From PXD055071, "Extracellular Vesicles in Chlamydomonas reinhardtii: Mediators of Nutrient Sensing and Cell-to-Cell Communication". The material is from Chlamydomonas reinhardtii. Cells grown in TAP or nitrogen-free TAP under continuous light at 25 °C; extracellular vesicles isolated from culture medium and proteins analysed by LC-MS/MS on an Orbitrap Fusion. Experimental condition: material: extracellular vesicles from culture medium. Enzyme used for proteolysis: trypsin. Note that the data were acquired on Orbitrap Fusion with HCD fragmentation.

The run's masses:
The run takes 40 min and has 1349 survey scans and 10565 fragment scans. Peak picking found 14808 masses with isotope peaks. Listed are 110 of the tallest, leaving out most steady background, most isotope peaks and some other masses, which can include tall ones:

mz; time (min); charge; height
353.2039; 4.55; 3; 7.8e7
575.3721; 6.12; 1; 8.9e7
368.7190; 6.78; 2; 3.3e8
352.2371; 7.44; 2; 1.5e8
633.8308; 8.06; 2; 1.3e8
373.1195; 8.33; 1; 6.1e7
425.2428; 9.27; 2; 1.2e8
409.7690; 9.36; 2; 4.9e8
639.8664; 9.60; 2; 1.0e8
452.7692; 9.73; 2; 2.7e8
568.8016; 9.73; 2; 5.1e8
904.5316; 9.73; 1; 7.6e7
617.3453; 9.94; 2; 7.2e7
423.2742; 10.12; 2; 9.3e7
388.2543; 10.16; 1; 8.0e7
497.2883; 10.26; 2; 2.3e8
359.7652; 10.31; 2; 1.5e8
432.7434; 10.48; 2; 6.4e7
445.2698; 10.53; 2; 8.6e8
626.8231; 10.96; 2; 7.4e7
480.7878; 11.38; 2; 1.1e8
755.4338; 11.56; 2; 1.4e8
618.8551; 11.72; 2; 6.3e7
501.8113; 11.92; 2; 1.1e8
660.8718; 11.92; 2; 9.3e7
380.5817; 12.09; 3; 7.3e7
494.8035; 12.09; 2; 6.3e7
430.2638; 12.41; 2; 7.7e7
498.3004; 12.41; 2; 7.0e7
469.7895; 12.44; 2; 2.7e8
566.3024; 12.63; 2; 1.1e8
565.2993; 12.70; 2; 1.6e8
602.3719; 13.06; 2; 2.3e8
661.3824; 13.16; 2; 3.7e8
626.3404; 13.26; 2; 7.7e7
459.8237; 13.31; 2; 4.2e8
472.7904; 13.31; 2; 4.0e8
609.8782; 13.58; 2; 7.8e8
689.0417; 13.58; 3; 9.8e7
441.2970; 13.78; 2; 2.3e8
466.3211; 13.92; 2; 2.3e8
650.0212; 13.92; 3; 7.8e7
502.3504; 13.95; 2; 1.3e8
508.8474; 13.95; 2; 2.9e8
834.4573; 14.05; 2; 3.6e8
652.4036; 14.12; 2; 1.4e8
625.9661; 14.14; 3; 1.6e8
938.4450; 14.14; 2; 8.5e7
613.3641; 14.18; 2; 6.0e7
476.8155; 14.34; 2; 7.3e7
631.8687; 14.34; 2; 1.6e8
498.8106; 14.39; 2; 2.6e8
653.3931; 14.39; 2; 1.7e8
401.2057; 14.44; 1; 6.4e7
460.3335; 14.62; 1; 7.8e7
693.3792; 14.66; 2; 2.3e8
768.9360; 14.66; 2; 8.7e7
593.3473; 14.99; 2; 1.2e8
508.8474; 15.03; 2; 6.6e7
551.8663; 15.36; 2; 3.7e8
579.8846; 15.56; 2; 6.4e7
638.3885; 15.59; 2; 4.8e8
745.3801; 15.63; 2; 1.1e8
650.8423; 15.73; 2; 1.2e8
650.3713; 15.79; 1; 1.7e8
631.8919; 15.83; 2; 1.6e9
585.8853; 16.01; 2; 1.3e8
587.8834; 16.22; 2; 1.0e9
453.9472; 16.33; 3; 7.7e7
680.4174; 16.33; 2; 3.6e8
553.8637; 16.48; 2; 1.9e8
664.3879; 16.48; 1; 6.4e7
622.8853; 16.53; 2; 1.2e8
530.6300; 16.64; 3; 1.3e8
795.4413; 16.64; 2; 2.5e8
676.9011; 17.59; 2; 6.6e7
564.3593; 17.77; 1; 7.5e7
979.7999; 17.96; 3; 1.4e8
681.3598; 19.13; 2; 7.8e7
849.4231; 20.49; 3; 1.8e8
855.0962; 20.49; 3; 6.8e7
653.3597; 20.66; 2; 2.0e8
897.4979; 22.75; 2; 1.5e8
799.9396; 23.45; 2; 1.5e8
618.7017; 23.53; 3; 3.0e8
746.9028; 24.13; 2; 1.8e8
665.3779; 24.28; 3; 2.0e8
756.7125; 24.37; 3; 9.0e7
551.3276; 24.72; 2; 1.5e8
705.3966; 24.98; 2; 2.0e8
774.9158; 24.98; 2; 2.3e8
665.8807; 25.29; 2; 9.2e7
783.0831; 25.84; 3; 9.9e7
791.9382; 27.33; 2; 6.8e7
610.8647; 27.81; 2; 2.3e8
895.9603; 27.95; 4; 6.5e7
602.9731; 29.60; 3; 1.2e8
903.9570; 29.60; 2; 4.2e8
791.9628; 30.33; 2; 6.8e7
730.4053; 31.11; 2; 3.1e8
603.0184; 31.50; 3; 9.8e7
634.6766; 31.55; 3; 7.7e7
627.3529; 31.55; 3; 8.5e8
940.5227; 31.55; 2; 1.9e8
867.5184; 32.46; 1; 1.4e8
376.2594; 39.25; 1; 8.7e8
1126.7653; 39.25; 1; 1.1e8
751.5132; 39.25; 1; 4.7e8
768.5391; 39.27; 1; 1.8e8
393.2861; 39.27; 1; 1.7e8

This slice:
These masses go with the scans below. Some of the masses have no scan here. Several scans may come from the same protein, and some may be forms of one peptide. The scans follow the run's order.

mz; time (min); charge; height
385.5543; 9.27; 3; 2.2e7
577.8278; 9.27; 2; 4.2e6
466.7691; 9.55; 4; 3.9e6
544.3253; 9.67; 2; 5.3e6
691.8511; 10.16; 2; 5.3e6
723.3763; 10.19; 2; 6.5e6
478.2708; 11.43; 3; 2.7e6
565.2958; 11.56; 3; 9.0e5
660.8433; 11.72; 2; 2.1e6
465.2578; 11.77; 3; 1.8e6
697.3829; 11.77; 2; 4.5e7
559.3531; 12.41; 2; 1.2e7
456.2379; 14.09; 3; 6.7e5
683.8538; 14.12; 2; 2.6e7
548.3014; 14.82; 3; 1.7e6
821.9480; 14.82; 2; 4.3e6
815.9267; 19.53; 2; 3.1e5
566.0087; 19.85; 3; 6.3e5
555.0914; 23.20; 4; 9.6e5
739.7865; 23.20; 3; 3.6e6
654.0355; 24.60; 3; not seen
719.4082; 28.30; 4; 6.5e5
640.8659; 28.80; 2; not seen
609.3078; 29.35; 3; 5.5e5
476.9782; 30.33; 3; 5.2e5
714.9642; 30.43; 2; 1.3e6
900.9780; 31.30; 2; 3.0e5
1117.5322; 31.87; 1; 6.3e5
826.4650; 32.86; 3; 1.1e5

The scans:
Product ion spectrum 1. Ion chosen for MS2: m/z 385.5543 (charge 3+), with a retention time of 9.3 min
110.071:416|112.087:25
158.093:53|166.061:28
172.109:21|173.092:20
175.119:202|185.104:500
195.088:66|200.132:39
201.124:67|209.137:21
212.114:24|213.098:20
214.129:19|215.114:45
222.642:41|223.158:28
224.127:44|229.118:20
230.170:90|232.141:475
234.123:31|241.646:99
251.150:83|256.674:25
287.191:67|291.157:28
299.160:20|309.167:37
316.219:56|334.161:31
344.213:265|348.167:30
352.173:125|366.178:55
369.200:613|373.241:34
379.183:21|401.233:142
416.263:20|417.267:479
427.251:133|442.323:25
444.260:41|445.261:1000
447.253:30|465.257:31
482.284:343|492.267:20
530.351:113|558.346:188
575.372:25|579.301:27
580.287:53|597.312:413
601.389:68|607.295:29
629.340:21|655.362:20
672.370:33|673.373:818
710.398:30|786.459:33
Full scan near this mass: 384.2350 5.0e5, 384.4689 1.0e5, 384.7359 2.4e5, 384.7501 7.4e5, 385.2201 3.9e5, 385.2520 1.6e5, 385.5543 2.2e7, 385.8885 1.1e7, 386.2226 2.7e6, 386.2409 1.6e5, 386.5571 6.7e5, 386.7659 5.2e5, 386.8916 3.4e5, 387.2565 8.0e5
Assigned peaks: 110.071 (H immonium); 112.087 (R-17 immonium); 158.093 (y1-17); 175.119 (y1); 185.104 (y3^2); 195.088 (internal HG); 201.124 (internal ID-28); 214.129 (y2-18); 215.114 (y2-17); 223.158 (internal LH-28); 229.118 (internal ID); 230.170 (tag ion); 232.141 (y2); 241.646 (y4^2); 251.150 (internal LH); 287.191 (b1); 299.160 (y5^2); 316.219 (a2); 344.213 (b2); 352.173 (y3-17); 366.178 (internal DLH); 369.200 (y3); 417.267 (a3); 427.251 (b3-18); 445.261 (b3); 465.257 (y4-17); 482.284 (y4); 530.351 (a4); 558.346 (b4); 579.301 (y5-18); 580.287 (y5-17); 597.312 (y5); 655.362 (b5-18); 673.373 (b5); 710.398 (y6); 786.459 (b6)
Ranked matches: {"(+229.16)-GGTIDLHGR": "confident, 99%"}
Protein: Fibrocystin-L (CHLRE_07g340450v5, A0A2K3DKH4)

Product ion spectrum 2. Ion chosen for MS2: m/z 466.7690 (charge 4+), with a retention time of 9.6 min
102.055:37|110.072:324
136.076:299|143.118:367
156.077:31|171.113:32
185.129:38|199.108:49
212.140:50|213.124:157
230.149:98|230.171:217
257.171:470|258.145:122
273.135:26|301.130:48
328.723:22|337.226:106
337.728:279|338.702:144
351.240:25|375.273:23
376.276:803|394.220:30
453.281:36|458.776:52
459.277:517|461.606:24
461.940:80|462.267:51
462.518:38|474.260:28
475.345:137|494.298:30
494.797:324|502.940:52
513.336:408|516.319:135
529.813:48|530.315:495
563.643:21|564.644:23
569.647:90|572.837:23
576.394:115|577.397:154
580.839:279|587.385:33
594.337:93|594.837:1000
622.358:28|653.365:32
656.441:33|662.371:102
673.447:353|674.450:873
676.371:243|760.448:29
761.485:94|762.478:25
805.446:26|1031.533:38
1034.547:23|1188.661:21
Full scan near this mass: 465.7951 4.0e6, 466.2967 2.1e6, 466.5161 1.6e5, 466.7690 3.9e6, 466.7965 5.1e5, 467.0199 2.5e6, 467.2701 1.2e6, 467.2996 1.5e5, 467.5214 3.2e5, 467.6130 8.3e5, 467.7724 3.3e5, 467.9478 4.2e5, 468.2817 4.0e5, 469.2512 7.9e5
Assigned peaks: 102.055 (E immonium); 110.072 (H immonium); 136.076 (Y immonium); 230.171 (tag ion); 257.171 (y2^2); 273.135 (internal YH-28); 301.130 (internal YH); 338.702 (y3^2); 351.240 (b2^2); 376.276 (y1); 394.220 (y4-18^2); 459.277 (b4^2); 462.267 (prec-18^4); 462.518 (prec-17^4); 474.260 (y6^2); 494.797 (b5^2); 513.336 (y2); 530.315 (b6^2); 594.837 (b7^2); 676.371 (b8^2); 805.446 (y4); 1188.661 (b7)
Ranked matches: {"(+229.16)-NK(+229.16)TDAAEYHK(+229.16)": "confident, 99%"}
Protein: 40S ribosomal protein S6 (CHLRE_09g400650v5, A8J1G8)

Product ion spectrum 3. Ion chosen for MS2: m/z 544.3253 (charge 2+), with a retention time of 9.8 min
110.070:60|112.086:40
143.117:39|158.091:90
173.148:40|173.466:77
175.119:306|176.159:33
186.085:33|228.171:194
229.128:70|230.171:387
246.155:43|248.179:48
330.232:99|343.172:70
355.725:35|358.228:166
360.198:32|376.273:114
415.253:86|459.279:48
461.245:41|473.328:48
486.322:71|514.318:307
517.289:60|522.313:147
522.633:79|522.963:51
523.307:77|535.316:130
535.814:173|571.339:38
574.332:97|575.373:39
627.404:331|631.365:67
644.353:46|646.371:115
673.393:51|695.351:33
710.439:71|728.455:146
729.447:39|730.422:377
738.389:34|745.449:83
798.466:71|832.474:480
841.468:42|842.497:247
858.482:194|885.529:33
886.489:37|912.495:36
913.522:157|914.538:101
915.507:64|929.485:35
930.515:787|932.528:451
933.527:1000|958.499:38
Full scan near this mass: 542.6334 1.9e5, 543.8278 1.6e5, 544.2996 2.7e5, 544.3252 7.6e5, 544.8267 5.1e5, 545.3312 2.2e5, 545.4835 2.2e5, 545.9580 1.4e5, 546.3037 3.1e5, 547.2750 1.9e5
Assigned peaks: 112.086 (R-17 immonium); 158.091 (y1-17); 175.119 (y1); 229.128 (y2-17); 230.171 (tag ion); 246.155 (y2); 330.232 (a1); 343.172 (y3-17); 358.228 (b1); 360.198 (y3); 415.253 (b2); 461.245 (y4); 486.322 (a3); 514.318 (b3); 535.316 (prec-18^2); 535.814 (prec-17^2); 574.332 (y5); 627.404 (b4); 673.393 (y6); 710.439 (b5-18); 728.455 (b5); 730.422 (y7); 842.497 (b6); 885.529 (a7); 913.522 (b7)
Ranked matches: {"(+229.16)-QGVLTNAR": "confident, 99%"}
Protein: 40S ribosomal protein S6 (CHLRE_09g400650v5, A8J1G8)

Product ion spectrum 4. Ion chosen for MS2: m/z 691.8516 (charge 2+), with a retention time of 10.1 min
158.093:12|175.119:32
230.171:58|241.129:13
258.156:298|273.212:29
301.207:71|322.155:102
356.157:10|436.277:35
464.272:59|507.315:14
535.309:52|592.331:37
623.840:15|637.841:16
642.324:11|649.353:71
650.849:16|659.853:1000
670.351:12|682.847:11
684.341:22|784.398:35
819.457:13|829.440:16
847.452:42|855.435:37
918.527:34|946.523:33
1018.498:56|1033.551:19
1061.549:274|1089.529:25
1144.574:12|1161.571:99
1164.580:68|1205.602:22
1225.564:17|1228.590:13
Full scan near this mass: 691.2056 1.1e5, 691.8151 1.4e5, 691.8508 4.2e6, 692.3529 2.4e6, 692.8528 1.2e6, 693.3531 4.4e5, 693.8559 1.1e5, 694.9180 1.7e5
Assigned peaks: 158.093 (y1-17); 175.119 (y1); 230.171 (tag ion); 258.156 (y2-64); 273.212 (a1); 301.207 (b1); 322.155 (y2); 436.277 (a2); 464.272 (b2); 507.315 (a3); 535.309 (b3); 592.331 (b4); 649.353 (b5); 659.853 (prec-64^2); 670.351 (y6-64); 682.847 (prec-18^2); 784.398 (y8-64); 819.457 (a7); 829.440 (b7-18); 847.452 (b7); 855.435 (y9-64); 918.527 (a8); 946.523 (b8); 1018.498 (y10-64); 1033.551 (a9); 1061.549 (b9)
Ranked matches: {"(+229.16)-AYAGGPTVDM(+15.99)R": "confident, 99%"}
Protein: Fibrocystin-L (CHLRE_07g340450v5, A0A2K3DKH4)

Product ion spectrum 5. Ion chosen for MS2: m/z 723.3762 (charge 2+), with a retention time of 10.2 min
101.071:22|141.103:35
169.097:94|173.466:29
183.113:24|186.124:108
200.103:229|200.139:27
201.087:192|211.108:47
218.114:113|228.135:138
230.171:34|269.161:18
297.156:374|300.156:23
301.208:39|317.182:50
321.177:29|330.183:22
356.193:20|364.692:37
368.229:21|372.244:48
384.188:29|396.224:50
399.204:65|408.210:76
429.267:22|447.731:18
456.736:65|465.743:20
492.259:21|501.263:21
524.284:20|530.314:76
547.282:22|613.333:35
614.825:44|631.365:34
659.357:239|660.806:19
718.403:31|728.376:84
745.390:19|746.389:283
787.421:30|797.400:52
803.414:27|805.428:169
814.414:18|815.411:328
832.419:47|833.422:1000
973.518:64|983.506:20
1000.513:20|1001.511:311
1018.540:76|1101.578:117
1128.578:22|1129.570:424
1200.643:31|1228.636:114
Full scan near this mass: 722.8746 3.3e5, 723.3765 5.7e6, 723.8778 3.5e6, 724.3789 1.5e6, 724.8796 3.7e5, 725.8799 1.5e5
Assigned peaks: 101.071 (Q immonium); 141.103 (internal PA-28); 169.097 (internal PA); 200.103 (y2-18); 200.139 (internal QV-28); 201.087 (y2-17); 218.114 (y2); 228.135 (internal QV); 230.171 (tag ion); 297.156 (internal PAQ); 300.156 (y3-17); 301.208 (b1); 317.182 (y3); 356.193 (internal QVQ); 372.244 (b2); 384.188 (internal SPAQ); 396.224 (internal PAQV); 429.267 (b3); 524.284 (internal PAQVQ); 530.314 (b4); 613.333 (y6); 631.365 (a5); 659.357 (b5); 728.376 (b6-18); 746.389 (b6); 805.428 (a7); 815.411 (b7-18); 833.422 (b7); 973.518 (a9); 983.506 (b9-18); 1001.511 (b9); 1101.578 (a10); 1129.570 (b10); 1200.643 (a11); 1228.636 (b11)
Ranked matches: {"(+229.16)-AAGTESSPAQVQA": "confident, 99%"}
Protein: Uncharacterized protein (CHLRE_13g562850v5, A8HR79)

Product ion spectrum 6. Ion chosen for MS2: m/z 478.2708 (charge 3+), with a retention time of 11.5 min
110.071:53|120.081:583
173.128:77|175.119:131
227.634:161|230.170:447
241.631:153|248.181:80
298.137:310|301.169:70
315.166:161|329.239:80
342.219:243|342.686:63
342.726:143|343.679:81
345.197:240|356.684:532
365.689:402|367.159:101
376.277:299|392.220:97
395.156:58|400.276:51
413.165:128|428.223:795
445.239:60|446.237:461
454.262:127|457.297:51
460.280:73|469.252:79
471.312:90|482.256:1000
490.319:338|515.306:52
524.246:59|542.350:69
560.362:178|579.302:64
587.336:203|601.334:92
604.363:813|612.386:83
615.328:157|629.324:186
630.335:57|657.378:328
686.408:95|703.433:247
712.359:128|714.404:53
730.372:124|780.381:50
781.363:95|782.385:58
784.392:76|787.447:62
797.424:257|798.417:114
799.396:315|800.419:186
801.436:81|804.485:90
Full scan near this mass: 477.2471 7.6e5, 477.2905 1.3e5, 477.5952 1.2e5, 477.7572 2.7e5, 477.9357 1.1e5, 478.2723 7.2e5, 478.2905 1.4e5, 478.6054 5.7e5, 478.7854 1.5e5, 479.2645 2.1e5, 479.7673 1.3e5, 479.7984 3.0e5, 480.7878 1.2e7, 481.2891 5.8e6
Assigned peaks: 110.071 (H immonium); 120.081 (F immonium); 230.170 (tag ion); 241.631 (b2^2); 315.166 (b3^2); 345.197 (b1); 356.684 (b4-18^2); 365.689 (b4^2); 376.277 (y1); 454.262 (a2); 482.256 (b2); 490.319 (y2); 587.336 (y3-17); 601.334 (a3); 604.363 (y3); 629.324 (b3); 686.408 (y4-17); 703.433 (y4); 712.359 (b4-18); 730.372 (b4); 787.447 (y5-17); 804.485 (y5)
Ranked matches: {"(+229.16)-DHFTVNNK(+229.16)": "confident, 99%"}
Protein: Fibrocystin-L (CHLRE_07g340450v5, A0A2K3DKH4)

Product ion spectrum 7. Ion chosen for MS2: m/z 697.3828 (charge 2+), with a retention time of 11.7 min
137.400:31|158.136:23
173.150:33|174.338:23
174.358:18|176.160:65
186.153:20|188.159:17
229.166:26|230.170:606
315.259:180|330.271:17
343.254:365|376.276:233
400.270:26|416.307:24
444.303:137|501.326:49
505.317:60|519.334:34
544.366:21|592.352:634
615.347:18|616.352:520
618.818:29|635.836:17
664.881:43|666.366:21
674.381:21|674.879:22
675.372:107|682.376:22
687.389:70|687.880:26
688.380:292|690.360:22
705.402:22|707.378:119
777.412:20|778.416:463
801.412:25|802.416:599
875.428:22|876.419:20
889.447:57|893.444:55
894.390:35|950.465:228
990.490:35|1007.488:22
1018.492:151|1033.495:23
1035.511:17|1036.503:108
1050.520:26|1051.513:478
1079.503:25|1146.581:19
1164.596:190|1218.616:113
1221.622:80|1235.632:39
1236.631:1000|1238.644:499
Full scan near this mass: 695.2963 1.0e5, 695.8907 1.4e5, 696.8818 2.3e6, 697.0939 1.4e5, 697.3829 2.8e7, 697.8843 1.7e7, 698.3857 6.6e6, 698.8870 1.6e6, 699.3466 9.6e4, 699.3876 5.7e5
Assigned peaks: 230.170 (tag ion); 315.259 (a1); 343.254 (b1); 376.276 (y1); 416.307 (a2); 444.303 (b2); 501.326 (b3); 505.317 (y2); 592.352 (y3); 616.352 (b4); 687.389 (b5); 688.380 (prec-18^2); 707.378 (y4); 778.416 (y5); 802.416 (b6); 875.428 (y6-18); 876.419 (y6-17); 889.447 (b7); 893.444 (y6); 950.465 (y7); 990.490 (a8); 1018.492 (b8); 1033.495 (y8-18); 1051.513 (y8)
Ranked matches: {"(+229.16)-LTGDADSEK(+229.16)": "confident, 99%"}
Protein: Fibrocystin-L (CHLRE_07g340450v5, A0A2K3DKH4)

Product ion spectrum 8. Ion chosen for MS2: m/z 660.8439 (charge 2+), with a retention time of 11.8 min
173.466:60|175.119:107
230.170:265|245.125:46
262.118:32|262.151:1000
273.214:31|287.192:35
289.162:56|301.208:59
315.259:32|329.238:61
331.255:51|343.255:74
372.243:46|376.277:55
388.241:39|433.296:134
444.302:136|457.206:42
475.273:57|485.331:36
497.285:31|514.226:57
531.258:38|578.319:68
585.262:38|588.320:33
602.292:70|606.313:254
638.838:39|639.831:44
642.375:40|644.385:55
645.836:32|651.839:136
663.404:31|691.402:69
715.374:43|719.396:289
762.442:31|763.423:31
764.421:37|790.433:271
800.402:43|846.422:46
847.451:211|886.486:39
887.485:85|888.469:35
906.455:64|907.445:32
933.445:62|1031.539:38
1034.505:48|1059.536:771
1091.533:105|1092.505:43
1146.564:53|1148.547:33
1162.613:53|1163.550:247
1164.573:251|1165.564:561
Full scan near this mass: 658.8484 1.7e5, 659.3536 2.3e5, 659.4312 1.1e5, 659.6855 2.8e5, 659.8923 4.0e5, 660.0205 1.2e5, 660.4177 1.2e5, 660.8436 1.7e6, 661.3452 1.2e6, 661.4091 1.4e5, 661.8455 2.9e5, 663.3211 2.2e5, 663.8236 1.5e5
Assigned peaks: 175.119 (y1); 230.170 (tag ion); 245.125 (y2-17); 262.151 (y2); 287.192 (b1); 388.241 (b2); 457.206 (y4-17); 475.273 (b3); 514.226 (y5-17); 531.258 (y5); 578.319 (a4); 585.262 (y6-17); 602.292 (y6); 606.313 (b4); 651.839 (prec-18^2); 691.402 (a5); 715.374 (y7); 719.396 (b5); 762.442 (a6); 790.433 (b6); 846.422 (y8); 847.451 (b7); 933.445 (y9); 1031.539 (a9); 1059.536 (b9); 1146.564 (b10)
Ranked matches: {"(+229.16)-GTSMIAGPDSR": "confident, 99%"}
Protein: Fibrocystin-L (CHLRE_07g340450v5, A0A2K3DKH4)

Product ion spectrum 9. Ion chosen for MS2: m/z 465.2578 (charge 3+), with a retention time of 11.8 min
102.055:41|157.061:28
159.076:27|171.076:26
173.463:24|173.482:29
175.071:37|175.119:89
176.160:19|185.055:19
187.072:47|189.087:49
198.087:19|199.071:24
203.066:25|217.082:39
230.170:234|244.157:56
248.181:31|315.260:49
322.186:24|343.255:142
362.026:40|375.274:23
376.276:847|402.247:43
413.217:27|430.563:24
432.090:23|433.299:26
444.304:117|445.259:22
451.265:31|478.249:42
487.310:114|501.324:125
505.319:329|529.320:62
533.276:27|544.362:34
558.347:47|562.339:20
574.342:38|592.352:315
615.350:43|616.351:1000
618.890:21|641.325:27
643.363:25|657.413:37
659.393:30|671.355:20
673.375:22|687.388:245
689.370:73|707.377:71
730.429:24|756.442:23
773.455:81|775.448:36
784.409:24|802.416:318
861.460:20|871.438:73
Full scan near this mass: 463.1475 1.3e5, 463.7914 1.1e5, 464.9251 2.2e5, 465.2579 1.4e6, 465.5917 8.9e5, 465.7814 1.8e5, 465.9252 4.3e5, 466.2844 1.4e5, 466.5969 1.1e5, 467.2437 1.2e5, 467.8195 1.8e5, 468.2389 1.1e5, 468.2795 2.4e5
Same neutral mass as scan 7, in a different charge state and at about the same time. The peaks in common include scan 7's b3, b4, b5, b6, y1, y2, y3 and y4.
Assigned peaks: 102.055 (E immonium); 159.076 (internal TG); 175.071 (internal DS-28); 185.055 (internal DS-18); 187.072 (internal DA); 189.087 (internal SE-28); 199.071 (internal SE-18); 203.066 (internal DS); 217.082 (internal SE); 230.170 (tag ion); 244.157 (y2-18^2); 315.260 (a1); 343.255 (b1); 376.276 (y1); 444.304 (b2); 487.310 (y2-18); 501.324 (b3); 505.319 (y2); 574.342 (y3-18); 592.352 (y3); 616.351 (b4); 659.393 (a5); 687.388 (b5); 689.370 (y4-18); 707.377 (y4); 784.409 (b6-18); 802.416 (b6); 871.438 (b7-18)
Ranked matches: {"(+229.16)-LTGDADSEK(+229.16)": "confident, 99%"}
Protein: Fibrocystin-L (CHLRE_07g340450v5, A0A2K3DKH4)

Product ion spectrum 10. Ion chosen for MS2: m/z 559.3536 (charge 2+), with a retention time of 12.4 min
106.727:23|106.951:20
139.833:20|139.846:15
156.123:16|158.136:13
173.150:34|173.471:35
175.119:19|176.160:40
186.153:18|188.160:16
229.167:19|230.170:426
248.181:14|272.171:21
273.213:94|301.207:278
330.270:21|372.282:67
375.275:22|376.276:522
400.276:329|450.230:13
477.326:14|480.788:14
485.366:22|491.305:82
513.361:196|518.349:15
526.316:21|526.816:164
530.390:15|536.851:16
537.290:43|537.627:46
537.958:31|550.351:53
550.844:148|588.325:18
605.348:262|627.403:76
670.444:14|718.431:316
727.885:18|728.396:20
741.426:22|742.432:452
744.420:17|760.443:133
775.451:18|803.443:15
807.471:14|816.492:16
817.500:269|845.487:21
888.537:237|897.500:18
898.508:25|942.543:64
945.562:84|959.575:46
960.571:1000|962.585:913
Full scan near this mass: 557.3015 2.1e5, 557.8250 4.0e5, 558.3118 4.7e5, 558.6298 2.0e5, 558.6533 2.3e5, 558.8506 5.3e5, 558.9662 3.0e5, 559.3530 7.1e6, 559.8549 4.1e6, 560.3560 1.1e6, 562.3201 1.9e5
Assigned peaks: no assignments
Ranked matches: no reliable match

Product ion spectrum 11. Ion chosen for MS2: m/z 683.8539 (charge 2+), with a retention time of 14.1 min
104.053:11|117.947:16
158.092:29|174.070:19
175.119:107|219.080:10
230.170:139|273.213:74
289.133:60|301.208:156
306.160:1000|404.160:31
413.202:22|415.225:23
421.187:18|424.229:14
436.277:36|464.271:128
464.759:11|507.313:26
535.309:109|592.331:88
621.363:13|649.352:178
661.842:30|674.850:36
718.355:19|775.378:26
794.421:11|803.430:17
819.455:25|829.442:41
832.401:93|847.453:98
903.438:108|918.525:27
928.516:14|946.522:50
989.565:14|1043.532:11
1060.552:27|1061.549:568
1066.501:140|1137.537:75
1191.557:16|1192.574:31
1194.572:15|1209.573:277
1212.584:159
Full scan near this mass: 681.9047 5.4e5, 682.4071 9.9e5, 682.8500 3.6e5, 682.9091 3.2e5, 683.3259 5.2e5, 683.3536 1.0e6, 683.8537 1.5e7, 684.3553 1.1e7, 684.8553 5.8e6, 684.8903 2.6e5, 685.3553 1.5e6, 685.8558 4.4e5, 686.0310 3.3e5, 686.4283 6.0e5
Compared with scan 4, the neutral mass is about 16.00 Da lighter. The peaks in common include scan 4's b2, b3, b4, b5, b7, b8, b9 and y1. Shifted by that mass: scan 4's y2 to 306.160.
Assigned peaks: 104.053 (M immonium); 158.092 (y1-17); 175.119 (y1); 230.170 (tag ion); 273.213 (a1); 289.133 (y2-17); 301.208 (b1); 306.160 (y2); 404.160 (y3-17); 413.202 (internal PTVD); 421.187 (y3); 436.277 (a2); 464.271 (b2); 507.313 (a3); 535.309 (b3); 592.331 (b4); 649.352 (b5); 674.850 (prec-18^2); 718.355 (y6); 775.378 (y7); 819.455 (a7); 829.442 (b7-18); 832.401 (y8); 847.453 (b7); 903.438 (y9); 918.525 (a8); 928.516 (b8-18); 946.522 (b8); 1043.532 (b9-18); 1061.549 (b9); 1066.501 (y10)
Ranked matches: {"(+229.16)-AYAGGPTVDMR": "confident, 99%"}
Protein: Fibrocystin-L (CHLRE_07g340450v5, A0A2K3DKH4)

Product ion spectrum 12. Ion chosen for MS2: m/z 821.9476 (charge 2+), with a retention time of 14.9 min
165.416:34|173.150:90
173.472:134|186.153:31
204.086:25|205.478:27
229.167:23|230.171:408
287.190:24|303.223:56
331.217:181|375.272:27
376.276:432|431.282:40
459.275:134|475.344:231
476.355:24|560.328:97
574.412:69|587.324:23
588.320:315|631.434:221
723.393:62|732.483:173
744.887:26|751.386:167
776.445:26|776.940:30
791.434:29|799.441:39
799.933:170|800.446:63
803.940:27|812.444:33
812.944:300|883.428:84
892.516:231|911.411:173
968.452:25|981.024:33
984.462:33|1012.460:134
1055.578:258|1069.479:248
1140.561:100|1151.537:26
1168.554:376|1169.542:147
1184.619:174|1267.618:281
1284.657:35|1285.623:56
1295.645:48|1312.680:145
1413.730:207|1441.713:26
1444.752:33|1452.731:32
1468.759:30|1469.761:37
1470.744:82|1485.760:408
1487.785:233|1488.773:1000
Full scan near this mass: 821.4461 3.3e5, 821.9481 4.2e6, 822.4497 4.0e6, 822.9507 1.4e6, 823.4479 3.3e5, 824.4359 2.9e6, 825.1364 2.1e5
Assigned peaks: 230.171 (tag ion); 303.223 (a1); 331.217 (b1); 376.276 (y1); 431.282 (a2); 459.275 (b2); 475.344 (y2); 560.328 (a3); 574.412 (y3); 588.320 (b3); 631.434 (y4); 723.393 (a4); 732.483 (y5); 751.386 (b4); 812.944 (prec-18^2); 892.516 (y6); 911.411 (b5); 984.462 (a6); 1012.460 (b6); 1055.578 (y7); 1069.479 (b7); 1140.561 (a8); 1151.537 (b8-17); 1168.554 (b8); 1184.619 (y8); 1267.618 (b9); 1295.645 (y9-17); 1312.680 (y9)
Ranked matches: {"(+229.16)-TQEYC(+57.02)TGVVK(+229.16)": "confident, 99%"}
Protein: argininosuccinate synthase (CHLRE_09g416050v5, A8J506)

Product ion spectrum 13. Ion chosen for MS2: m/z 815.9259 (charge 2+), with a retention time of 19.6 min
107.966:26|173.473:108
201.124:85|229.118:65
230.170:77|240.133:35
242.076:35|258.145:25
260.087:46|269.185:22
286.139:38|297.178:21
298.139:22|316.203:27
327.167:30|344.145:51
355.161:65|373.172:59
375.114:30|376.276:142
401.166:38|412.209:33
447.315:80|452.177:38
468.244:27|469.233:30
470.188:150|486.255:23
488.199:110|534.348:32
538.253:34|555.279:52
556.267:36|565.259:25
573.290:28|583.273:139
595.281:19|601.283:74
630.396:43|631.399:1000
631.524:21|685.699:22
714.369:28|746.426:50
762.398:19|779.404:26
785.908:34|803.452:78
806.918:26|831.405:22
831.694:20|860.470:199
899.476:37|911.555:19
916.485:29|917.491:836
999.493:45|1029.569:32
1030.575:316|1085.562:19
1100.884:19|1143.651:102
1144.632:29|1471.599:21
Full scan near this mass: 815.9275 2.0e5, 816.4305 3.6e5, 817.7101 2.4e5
Assigned peaks: 201.124 (a2); 229.118 (b2); 230.170 (tag ion); 240.133 (internal GSL-18); 242.076 (internal DGS-18); 258.145 (internal GSL); 260.087 (internal DGS); 286.139 (internal LDG); 344.145 (b3); 373.172 (a4); 376.276 (y1); 401.166 (b4); 447.315 (y2); 470.188 (b5-18); 488.199 (b5); 534.348 (y3); 573.290 (a6); 583.273 (b6-18); 601.283 (b6); 631.399 (y4); 714.369 (b7); 746.426 (y5); 803.452 (y6); 806.918 (prec-18^2); 860.470 (y7); 899.476 (y8-18); 917.491 (y8); 1030.575 (y9); 1143.651 (y10)
Ranked matches: {"DLDGSLIGGGDPSAK(+229.16)": "confident, 99%"}
Protein: Fibrocystin-L (CHLRE_07g340450v5, A0A2K3DKH4)

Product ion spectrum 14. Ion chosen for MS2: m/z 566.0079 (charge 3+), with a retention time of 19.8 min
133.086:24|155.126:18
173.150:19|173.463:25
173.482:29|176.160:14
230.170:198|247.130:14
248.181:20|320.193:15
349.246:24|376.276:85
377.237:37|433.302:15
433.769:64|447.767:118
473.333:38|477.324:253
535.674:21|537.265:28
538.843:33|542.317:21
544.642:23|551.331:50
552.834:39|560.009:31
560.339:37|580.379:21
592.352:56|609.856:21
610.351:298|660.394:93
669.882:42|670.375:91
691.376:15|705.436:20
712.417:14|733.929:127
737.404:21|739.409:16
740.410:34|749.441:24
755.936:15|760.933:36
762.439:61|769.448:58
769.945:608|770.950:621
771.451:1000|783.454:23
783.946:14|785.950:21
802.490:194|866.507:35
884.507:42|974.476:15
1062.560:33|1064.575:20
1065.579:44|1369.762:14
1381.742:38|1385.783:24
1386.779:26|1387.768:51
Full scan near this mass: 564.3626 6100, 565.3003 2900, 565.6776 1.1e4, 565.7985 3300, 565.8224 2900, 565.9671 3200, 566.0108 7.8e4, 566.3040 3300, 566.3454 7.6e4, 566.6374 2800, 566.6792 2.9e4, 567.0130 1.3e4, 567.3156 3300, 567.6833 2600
Assigned peaks: 230.170 (tag ion); 349.246 (a1); 376.276 (y1); 377.237 (b1); 447.767 (b3^2); 477.324 (y2); 537.265 (b2); 552.834 (b5^2); 560.009 (prec-18^3); 560.339 (prec-18^3+i); 580.379 (y6^2); 592.352 (y3); 610.351 (b6^2); 660.394 (y7^2); 705.436 (y4); 802.490 (y5)
Ranked matches: {"(+229.16)-FC(+57.02)K(+229.16)PLDTK(+229.16)": "confident, 99%"}
Protein: 1-deoxy-D-xylulose-5-phosphate synthase (dxs, O81954)

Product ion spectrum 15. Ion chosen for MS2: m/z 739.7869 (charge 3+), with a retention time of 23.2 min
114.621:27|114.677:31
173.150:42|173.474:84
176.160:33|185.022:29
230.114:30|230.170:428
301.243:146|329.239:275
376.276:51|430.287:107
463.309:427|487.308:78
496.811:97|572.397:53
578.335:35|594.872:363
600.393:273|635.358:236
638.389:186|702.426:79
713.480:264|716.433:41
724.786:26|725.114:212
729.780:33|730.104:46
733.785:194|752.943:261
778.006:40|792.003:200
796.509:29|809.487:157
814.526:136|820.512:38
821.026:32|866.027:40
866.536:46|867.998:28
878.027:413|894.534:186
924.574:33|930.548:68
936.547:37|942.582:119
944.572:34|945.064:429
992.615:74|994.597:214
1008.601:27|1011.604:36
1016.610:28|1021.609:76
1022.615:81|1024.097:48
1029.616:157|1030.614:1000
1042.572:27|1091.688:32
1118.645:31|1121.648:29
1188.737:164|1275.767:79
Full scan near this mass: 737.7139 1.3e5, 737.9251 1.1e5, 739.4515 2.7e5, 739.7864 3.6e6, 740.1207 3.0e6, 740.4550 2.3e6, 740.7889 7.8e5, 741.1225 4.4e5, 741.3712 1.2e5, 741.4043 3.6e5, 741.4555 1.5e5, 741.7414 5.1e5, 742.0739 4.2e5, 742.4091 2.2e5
Assigned peaks: 230.114 (internal TQ); 230.170 (tag ion); 301.243 (a1); 329.239 (b1); 376.276 (y1); 430.287 (b2); 463.309 (y2); 487.308 (b3); 496.811 (y5^2); 572.397 (a4); 578.335 (y3); 594.872 (y7^2); 600.393 (b4); 635.358 (y4); 638.389 (y8^2); 713.480 (b5); 733.785 (prec-18^3); 752.943 (y10^2); 792.003 (b11^2); 796.509 (b6-18); 809.487 (y11^2); 814.526 (b6); 820.512 (b12^2); 866.027 (y12^2); 866.536 (y12^2+i); 878.027 (b13^2); 894.534 (y13^2); 924.574 (b7-18); 936.547 (y14-17^2); 942.582 (b7); 945.064 (y14^2); 992.615 (y5); 1011.604 (b8-18); 1029.616 (b8); 1091.688 (y6); 1188.737 (y7); 1275.767 (y8)
Ranked matches: {"(+229.16)-VTGLITQSPVK(+229.16)GDSK(+229.16)": "confident, 99%"}
Protein: Fibrocystin-L (CHLRE_07g340450v5, A0A2K3DKH4)

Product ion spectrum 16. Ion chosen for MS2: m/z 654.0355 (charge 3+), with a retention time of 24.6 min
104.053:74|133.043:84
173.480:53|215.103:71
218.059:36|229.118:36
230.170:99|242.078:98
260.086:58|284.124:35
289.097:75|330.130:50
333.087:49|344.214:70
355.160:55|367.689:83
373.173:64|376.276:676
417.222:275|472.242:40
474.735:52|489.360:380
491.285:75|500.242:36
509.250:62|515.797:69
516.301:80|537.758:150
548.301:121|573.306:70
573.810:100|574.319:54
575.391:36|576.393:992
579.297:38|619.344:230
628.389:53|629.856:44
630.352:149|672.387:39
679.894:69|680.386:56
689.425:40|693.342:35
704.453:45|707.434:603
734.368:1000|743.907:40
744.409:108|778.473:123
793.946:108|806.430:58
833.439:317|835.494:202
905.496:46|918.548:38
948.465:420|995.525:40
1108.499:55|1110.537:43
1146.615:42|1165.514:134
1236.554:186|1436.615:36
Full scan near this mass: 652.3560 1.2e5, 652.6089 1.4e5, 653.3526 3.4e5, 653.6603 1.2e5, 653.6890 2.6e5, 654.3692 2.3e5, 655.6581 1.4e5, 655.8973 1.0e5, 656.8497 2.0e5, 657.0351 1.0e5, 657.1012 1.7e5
Assigned peaks: 230.170 (tag ion); 344.214 (y4-17^2); 376.276 (y1); 579.297 (b8^2); 693.342 (b4); 704.453 (y4); 806.430 (b5); 905.496 (b6); 918.548 (y6)
Ranked matches: {"(+229.16)-GYDQIVHDVSLQK(+229.16)": "probable, 85%", "(+229.16)-GYDQIVHDVSQLK(+229.16)": "unlikely, 5%"}
The order of two neighbouring residues is in doubt.
Protein: 1-deoxy-D-xylulose-5-phosphate synthase (dxs, O81954)

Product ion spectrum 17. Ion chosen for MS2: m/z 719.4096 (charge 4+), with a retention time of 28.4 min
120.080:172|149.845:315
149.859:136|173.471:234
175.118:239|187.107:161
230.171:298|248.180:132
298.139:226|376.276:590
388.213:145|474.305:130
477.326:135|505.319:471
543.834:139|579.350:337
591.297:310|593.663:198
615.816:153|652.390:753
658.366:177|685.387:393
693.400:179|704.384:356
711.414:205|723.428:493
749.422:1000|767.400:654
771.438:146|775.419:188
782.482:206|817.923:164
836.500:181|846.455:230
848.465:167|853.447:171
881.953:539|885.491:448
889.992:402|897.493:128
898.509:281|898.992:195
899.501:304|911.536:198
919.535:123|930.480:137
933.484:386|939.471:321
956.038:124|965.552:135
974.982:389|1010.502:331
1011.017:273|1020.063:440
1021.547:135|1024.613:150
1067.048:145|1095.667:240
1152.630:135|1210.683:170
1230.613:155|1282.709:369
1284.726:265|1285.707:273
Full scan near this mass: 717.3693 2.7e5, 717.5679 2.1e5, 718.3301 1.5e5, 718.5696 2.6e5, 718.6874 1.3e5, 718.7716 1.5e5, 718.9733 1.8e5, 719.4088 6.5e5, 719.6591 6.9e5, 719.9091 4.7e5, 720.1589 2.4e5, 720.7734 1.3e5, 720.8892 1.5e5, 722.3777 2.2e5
Assigned peaks: 120.080 (F immonium); 230.171 (tag ion); 376.276 (y1); 505.319 (y2); 543.834 (b6^2); 579.350 (b7^2); 652.390 (y3); 685.387 (b9^2); 723.428 (y4); 749.422 (b10^2); 836.500 (y5); 848.465 (b12^2); 889.992 (b13-18^2); 898.992 (b13^2); 899.501 (b13^2+i); 965.552 (y6); 1020.063 (b15^2)
Ranked matches: {"(+229.16)-SVSPEK(+229.16)APDQPTTIEIAFEK(+229.16)": "confident, 99%"}
Protein: argininosuccinate synthase (CHLRE_09g416050v5, A8J506)

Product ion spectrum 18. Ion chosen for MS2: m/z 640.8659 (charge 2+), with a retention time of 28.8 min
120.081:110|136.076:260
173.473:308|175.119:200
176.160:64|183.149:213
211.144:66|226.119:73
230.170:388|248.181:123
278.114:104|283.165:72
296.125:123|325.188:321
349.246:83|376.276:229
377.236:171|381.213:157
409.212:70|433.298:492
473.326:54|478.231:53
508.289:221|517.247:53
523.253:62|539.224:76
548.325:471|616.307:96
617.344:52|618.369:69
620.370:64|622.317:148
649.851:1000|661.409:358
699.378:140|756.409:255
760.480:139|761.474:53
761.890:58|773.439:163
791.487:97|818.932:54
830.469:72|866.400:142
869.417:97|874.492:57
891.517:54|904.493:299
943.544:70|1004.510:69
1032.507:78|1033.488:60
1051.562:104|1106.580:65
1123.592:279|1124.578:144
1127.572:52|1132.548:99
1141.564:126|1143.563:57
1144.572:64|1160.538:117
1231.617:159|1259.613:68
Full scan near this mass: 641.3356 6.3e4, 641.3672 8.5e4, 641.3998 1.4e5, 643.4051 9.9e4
Assigned peaks: 120.081 (F immonium); 136.076 (Y immonium); 175.119 (y1); 230.170 (tag ion); 349.246 (a1); 377.236 (b1); 508.289 (y4); 773.439 (b5); 830.469 (b6); 904.493 (y8); 943.544 (b7)
Ranked matches: {"(+229.16)-FPLADGLYR": "likely, 65%"}
Protein: SRCR domain-containing protein (CHLRE_02g099050v5, A0A2K3E269), if the peptide is right

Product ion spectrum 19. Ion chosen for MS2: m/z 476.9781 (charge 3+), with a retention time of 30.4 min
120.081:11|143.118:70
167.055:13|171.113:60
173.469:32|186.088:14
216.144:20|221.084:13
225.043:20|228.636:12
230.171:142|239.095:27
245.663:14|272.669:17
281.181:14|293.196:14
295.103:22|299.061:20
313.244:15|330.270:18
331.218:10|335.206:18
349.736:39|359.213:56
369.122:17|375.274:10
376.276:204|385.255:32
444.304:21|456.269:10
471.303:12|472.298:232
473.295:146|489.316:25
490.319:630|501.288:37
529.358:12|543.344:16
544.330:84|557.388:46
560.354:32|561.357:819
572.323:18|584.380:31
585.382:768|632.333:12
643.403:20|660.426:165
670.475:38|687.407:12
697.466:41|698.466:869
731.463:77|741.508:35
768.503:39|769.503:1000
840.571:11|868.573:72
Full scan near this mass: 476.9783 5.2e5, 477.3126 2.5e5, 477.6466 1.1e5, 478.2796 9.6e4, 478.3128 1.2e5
Assigned peaks: 143.118 (internal AV-28); 171.113 (internal AV); 186.088 (internal AN); 230.171 (tag ion); 245.663 (y2^2); 272.669 (y3-17^2); 281.181 (y3^2); 331.218 (a1); 359.213 (b1); 376.276 (y1); 444.304 (a2); 471.303 (prec-17^3); 472.298 (b2); 473.295 (y2-17); 490.319 (y2); 543.344 (y3-18); 544.330 (y3-17); 557.388 (a3); 561.357 (y3); 585.382 (b3); 643.403 (y4-17); 660.426 (y4); 670.475 (a4); 698.466 (b4); 731.463 (y5); 741.508 (a5); 769.503 (b5); 840.571 (a6); 868.573 (b6)
Ranked matches: {"(+229.16)-ELLLAVANK(+229.16)": "confident, 99%"}
Protein: Nucleotide-diphospho-sugar transferase domain-containing protein (CHLRE_06g288500v5, A8J2E5)

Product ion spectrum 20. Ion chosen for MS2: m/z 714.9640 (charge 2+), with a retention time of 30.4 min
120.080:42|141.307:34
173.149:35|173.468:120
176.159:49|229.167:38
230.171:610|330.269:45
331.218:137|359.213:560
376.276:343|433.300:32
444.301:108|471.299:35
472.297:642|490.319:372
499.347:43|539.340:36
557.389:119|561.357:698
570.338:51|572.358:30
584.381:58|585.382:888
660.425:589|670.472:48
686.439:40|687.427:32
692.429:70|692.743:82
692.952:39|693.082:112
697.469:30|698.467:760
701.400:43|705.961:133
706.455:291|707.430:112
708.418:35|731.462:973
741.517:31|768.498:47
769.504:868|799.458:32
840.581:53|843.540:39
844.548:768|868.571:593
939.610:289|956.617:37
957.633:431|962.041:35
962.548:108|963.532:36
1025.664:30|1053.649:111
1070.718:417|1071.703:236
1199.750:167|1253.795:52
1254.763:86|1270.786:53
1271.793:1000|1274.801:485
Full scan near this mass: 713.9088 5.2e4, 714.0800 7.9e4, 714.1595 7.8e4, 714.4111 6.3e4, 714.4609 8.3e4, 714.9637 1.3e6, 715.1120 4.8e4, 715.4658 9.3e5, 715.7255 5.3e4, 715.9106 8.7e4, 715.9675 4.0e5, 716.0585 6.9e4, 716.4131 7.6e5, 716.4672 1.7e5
Same neutral mass as scan 19, in a different charge state and at about the same time. The peaks in common include that scan's b4, b5, b6, y1, y2, y3, y4 and y5.
Assigned peaks: 230.171 (tag ion); 331.218 (a1); 359.213 (b1); 376.276 (y1); 444.301 (a2); 472.297 (b2); 490.319 (y2); 557.389 (a3); 561.357 (y3); 585.382 (b3); 660.425 (y4); 670.472 (a4); 698.467 (b4); 705.961 (prec-18^2); 706.455 (prec-17^2); 731.462 (y5); 769.504 (b5); 840.581 (a6); 844.548 (y6); 868.571 (b6); 939.610 (b7); 957.633 (y7); 1025.664 (a8); 1053.649 (b8); 1070.718 (y8)
Ranked matches: {"(+229.16)-ELLLAVANK(+229.16)": "confident, 99%"}
Protein: Nucleotide-diphospho-sugar transferase domain-containing protein (CHLRE_06g288500v5, A8J2E5)

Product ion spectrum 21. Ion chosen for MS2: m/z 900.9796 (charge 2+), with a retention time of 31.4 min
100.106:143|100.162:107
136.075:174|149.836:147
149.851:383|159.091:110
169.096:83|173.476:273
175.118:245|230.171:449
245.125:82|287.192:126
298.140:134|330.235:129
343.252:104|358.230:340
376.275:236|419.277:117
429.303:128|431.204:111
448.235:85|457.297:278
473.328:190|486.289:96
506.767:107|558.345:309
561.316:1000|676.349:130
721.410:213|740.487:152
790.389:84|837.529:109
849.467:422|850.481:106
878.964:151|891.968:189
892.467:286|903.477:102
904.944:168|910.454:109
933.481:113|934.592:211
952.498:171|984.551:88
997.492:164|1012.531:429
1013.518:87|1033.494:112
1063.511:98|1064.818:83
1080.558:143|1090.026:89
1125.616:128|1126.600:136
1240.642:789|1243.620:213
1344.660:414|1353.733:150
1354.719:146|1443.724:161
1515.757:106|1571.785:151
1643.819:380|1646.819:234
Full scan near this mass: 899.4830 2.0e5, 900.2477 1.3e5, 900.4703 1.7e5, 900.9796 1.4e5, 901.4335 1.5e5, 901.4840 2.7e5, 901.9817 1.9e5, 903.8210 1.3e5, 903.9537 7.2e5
Assigned peaks: 136.075 (Y immonium); 159.091 (W immonium); 175.118 (y1); 230.171 (tag ion); 245.125 (y2-17); 287.192 (b1); 330.235 (a2); 358.230 (b2); 429.303 (a3); 431.204 (y3-17); 448.235 (y3); 457.297 (b3); 558.345 (b4); 561.316 (y4); 676.349 (y5); 721.410 (b5); 849.467 (b6); 891.968 (prec-18^2); 892.467 (prec-17^2); 952.498 (y7); 1012.531 (b7); 1063.511 (y8-17); 1080.558 (y8); 1125.616 (b8); 1240.642 (b9); 1243.620 (y9); 1344.660 (y10); 1353.733 (b10); 1443.724 (y11)
Ranked matches: {"(+229.16)-GAVTYQYIDLWSR": "confident, 99%"}
Protein: Fibrocystin-L (CHLRE_07g340450v5, A0A2K3DKH4)

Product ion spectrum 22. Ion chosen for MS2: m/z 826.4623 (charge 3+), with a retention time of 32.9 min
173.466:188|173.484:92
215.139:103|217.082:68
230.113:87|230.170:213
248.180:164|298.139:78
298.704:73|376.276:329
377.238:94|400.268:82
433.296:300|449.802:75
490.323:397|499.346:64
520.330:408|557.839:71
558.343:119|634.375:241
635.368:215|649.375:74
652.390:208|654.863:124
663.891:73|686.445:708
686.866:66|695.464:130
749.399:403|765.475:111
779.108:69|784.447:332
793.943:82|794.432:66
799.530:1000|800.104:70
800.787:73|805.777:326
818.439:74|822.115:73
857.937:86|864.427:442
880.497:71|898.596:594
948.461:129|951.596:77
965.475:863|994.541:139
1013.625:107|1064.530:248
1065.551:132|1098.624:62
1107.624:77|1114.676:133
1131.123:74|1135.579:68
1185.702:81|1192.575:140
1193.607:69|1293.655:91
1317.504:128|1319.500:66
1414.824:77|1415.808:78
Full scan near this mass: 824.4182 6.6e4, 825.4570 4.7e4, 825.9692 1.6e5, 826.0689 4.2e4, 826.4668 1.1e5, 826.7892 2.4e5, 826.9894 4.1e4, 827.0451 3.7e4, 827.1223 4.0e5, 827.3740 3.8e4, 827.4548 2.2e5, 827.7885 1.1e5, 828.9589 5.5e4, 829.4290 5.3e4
Assigned peaks: 217.082 (internal TD); 230.113 (internal ATG); 230.170 (tag ion); 376.276 (y1); 377.238 (b1); 433.296 (y2); 490.323 (b2); 520.330 (y3); 634.375 (y4); 686.445 (b4); 749.399 (y5); 799.530 (b5); 864.427 (y6); 898.596 (b6); 965.475 (y7); 1135.579 (y9); 1293.655 (y11)
Ranked matches: {"(+229.16)-FLPVIVNTATGAVTDN(+0.98)NSGK(+229.16)": "possible, 60%", "(+229.16)-FLPVIVNTATGAVTDNN(+0.98)SGK(+229.16)": "possible, 40%"}
The site of the modification is ambiguous.
Protein: Fibrocystin-L (CHLRE_07g340450v5, A0A2K3DKH4)

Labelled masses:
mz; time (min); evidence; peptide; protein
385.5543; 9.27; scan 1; (+229.16)-GGTIDLHGR; Fibrocystin-L (A0A2K3DKH4)
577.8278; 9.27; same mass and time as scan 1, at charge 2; (+229.16)-GGTIDLHGR; Fibrocystin-L (A0A2K3DKH4)
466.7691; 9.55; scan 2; (+229.16)-NK(+229.16)TDAAEYHK(+229.16); 40S ribosomal protein S6 (A8J1G8)
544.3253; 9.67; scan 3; (+229.16)-QGVLTNAR; 40S ribosomal protein S6 (A8J1G8)
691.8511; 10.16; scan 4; (+229.16)-AYAGGPTVDM(+15.99)R; Fibrocystin-L (A0A2K3DKH4)
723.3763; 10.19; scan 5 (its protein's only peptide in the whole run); (+229.16)-AAGTESSPAQVQA; Uncharacterized protein (A8HR79) (rests on one peptide)
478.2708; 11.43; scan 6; (+229.16)-DHFTVNNK(+229.16); Fibrocystin-L (A0A2K3DKH4)
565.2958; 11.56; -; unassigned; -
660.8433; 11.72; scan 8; (+229.16)-GTSMIAGPDSR; Fibrocystin-L (A0A2K3DKH4)
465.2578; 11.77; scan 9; (+229.16)-LTGDADSEK(+229.16); Fibrocystin-L (A0A2K3DKH4)
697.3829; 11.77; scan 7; (+229.16)-LTGDADSEK(+229.16); Fibrocystin-L (A0A2K3DKH4)
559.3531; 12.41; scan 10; unassigned; -
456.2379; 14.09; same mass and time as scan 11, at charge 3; (+229.16)-AYAGGPTVDMR; Fibrocystin-L (A0A2K3DKH4)
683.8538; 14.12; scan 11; (+229.16)-AYAGGPTVDMR; Fibrocystin-L (A0A2K3DKH4)
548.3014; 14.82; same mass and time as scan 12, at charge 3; (+229.16)-TQEYC(+57.02)TGVVK(+229.16); argininosuccinate synthase (A8J506)
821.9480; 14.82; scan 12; (+229.16)-TQEYC(+57.02)TGVVK(+229.16); argininosuccinate synthase (A8J506)
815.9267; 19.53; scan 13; DLDGSLIGGGDPSAK(+229.16); Fibrocystin-L (A0A2K3DKH4)
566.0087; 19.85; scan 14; (+229.16)-FC(+57.02)K(+229.16)PLDTK(+229.16); dxs
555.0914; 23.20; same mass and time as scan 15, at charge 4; (+229.16)-VTGLITQSPVK(+229.16)GDSK(+229.16); Fibrocystin-L (A0A2K3DKH4)
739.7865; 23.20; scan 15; (+229.16)-VTGLITQSPVK(+229.16)GDSK(+229.16); Fibrocystin-L (A0A2K3DKH4)
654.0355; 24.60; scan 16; (+229.16)-GYDQIVHDVSLQK(+229.16); dxs
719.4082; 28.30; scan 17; (+229.16)-SVSPEK(+229.16)APDQPTTIEIAFEK(+229.16); argininosuccinate synthase (A8J506)
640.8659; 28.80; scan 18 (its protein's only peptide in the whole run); (+229.16)-FPLADGLYR (uncertain); SRCR domain-containing protein (A0A2K3E269), if the peptide is right (rests on one peptide)
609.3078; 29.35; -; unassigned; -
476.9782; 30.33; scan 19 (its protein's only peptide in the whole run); (+229.16)-ELLLAVANK(+229.16); Nucleotide-diphospho-sugar transferase domain-containing protein (A8J2E5) (rests on one peptide)
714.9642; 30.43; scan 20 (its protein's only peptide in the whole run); (+229.16)-ELLLAVANK(+229.16); Nucleotide-diphospho-sugar transferase domain-containing protein (A8J2E5) (rests on one peptide)
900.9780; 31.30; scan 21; (+229.16)-GAVTYQYIDLWSR; Fibrocystin-L (A0A2K3DKH4)
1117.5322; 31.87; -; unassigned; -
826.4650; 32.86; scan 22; (+229.16)-FLPVIVNTATGAVTDN(+0.98)NSGK(+229.16) (site uncertain); Fibrocystin-L (A0A2K3DKH4)

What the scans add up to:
- Scans 1, 4, 6, 7, 8, 9, 11, 13, 15, 21 and 22: 9 peptides of Fibrocystin-L (CHLRE_07g340450v5, A0A2K3DKH4). These scans cover residues 1976-1995, 2304-2316, 2530-2538, 2854-2868, 3092-3099, 3297-3305, 3384-3394, 3859-3873 and 4834-4844 of its 4952 residues.
- Scans 2 and 3: 2 peptides of 40S ribosomal protein S6 (CHLRE_09g400650v5, A8J1G8). These scans cover residues 65-72 and 206-215 of its 248 residues.
- Scans 12 and 17: 2 peptides of argininosuccinate synthase (CHLRE_09g416050v5, A8J506). These scans cover residues 245-264 and 371-380 of its 441 residues.
- Scans 14 and 16: 2 peptides of 1-deoxy-D-xylulose-5-phosphate synthase (dxs, O81954). These scans cover residues 484-496 and 632-639 of its 735 residues.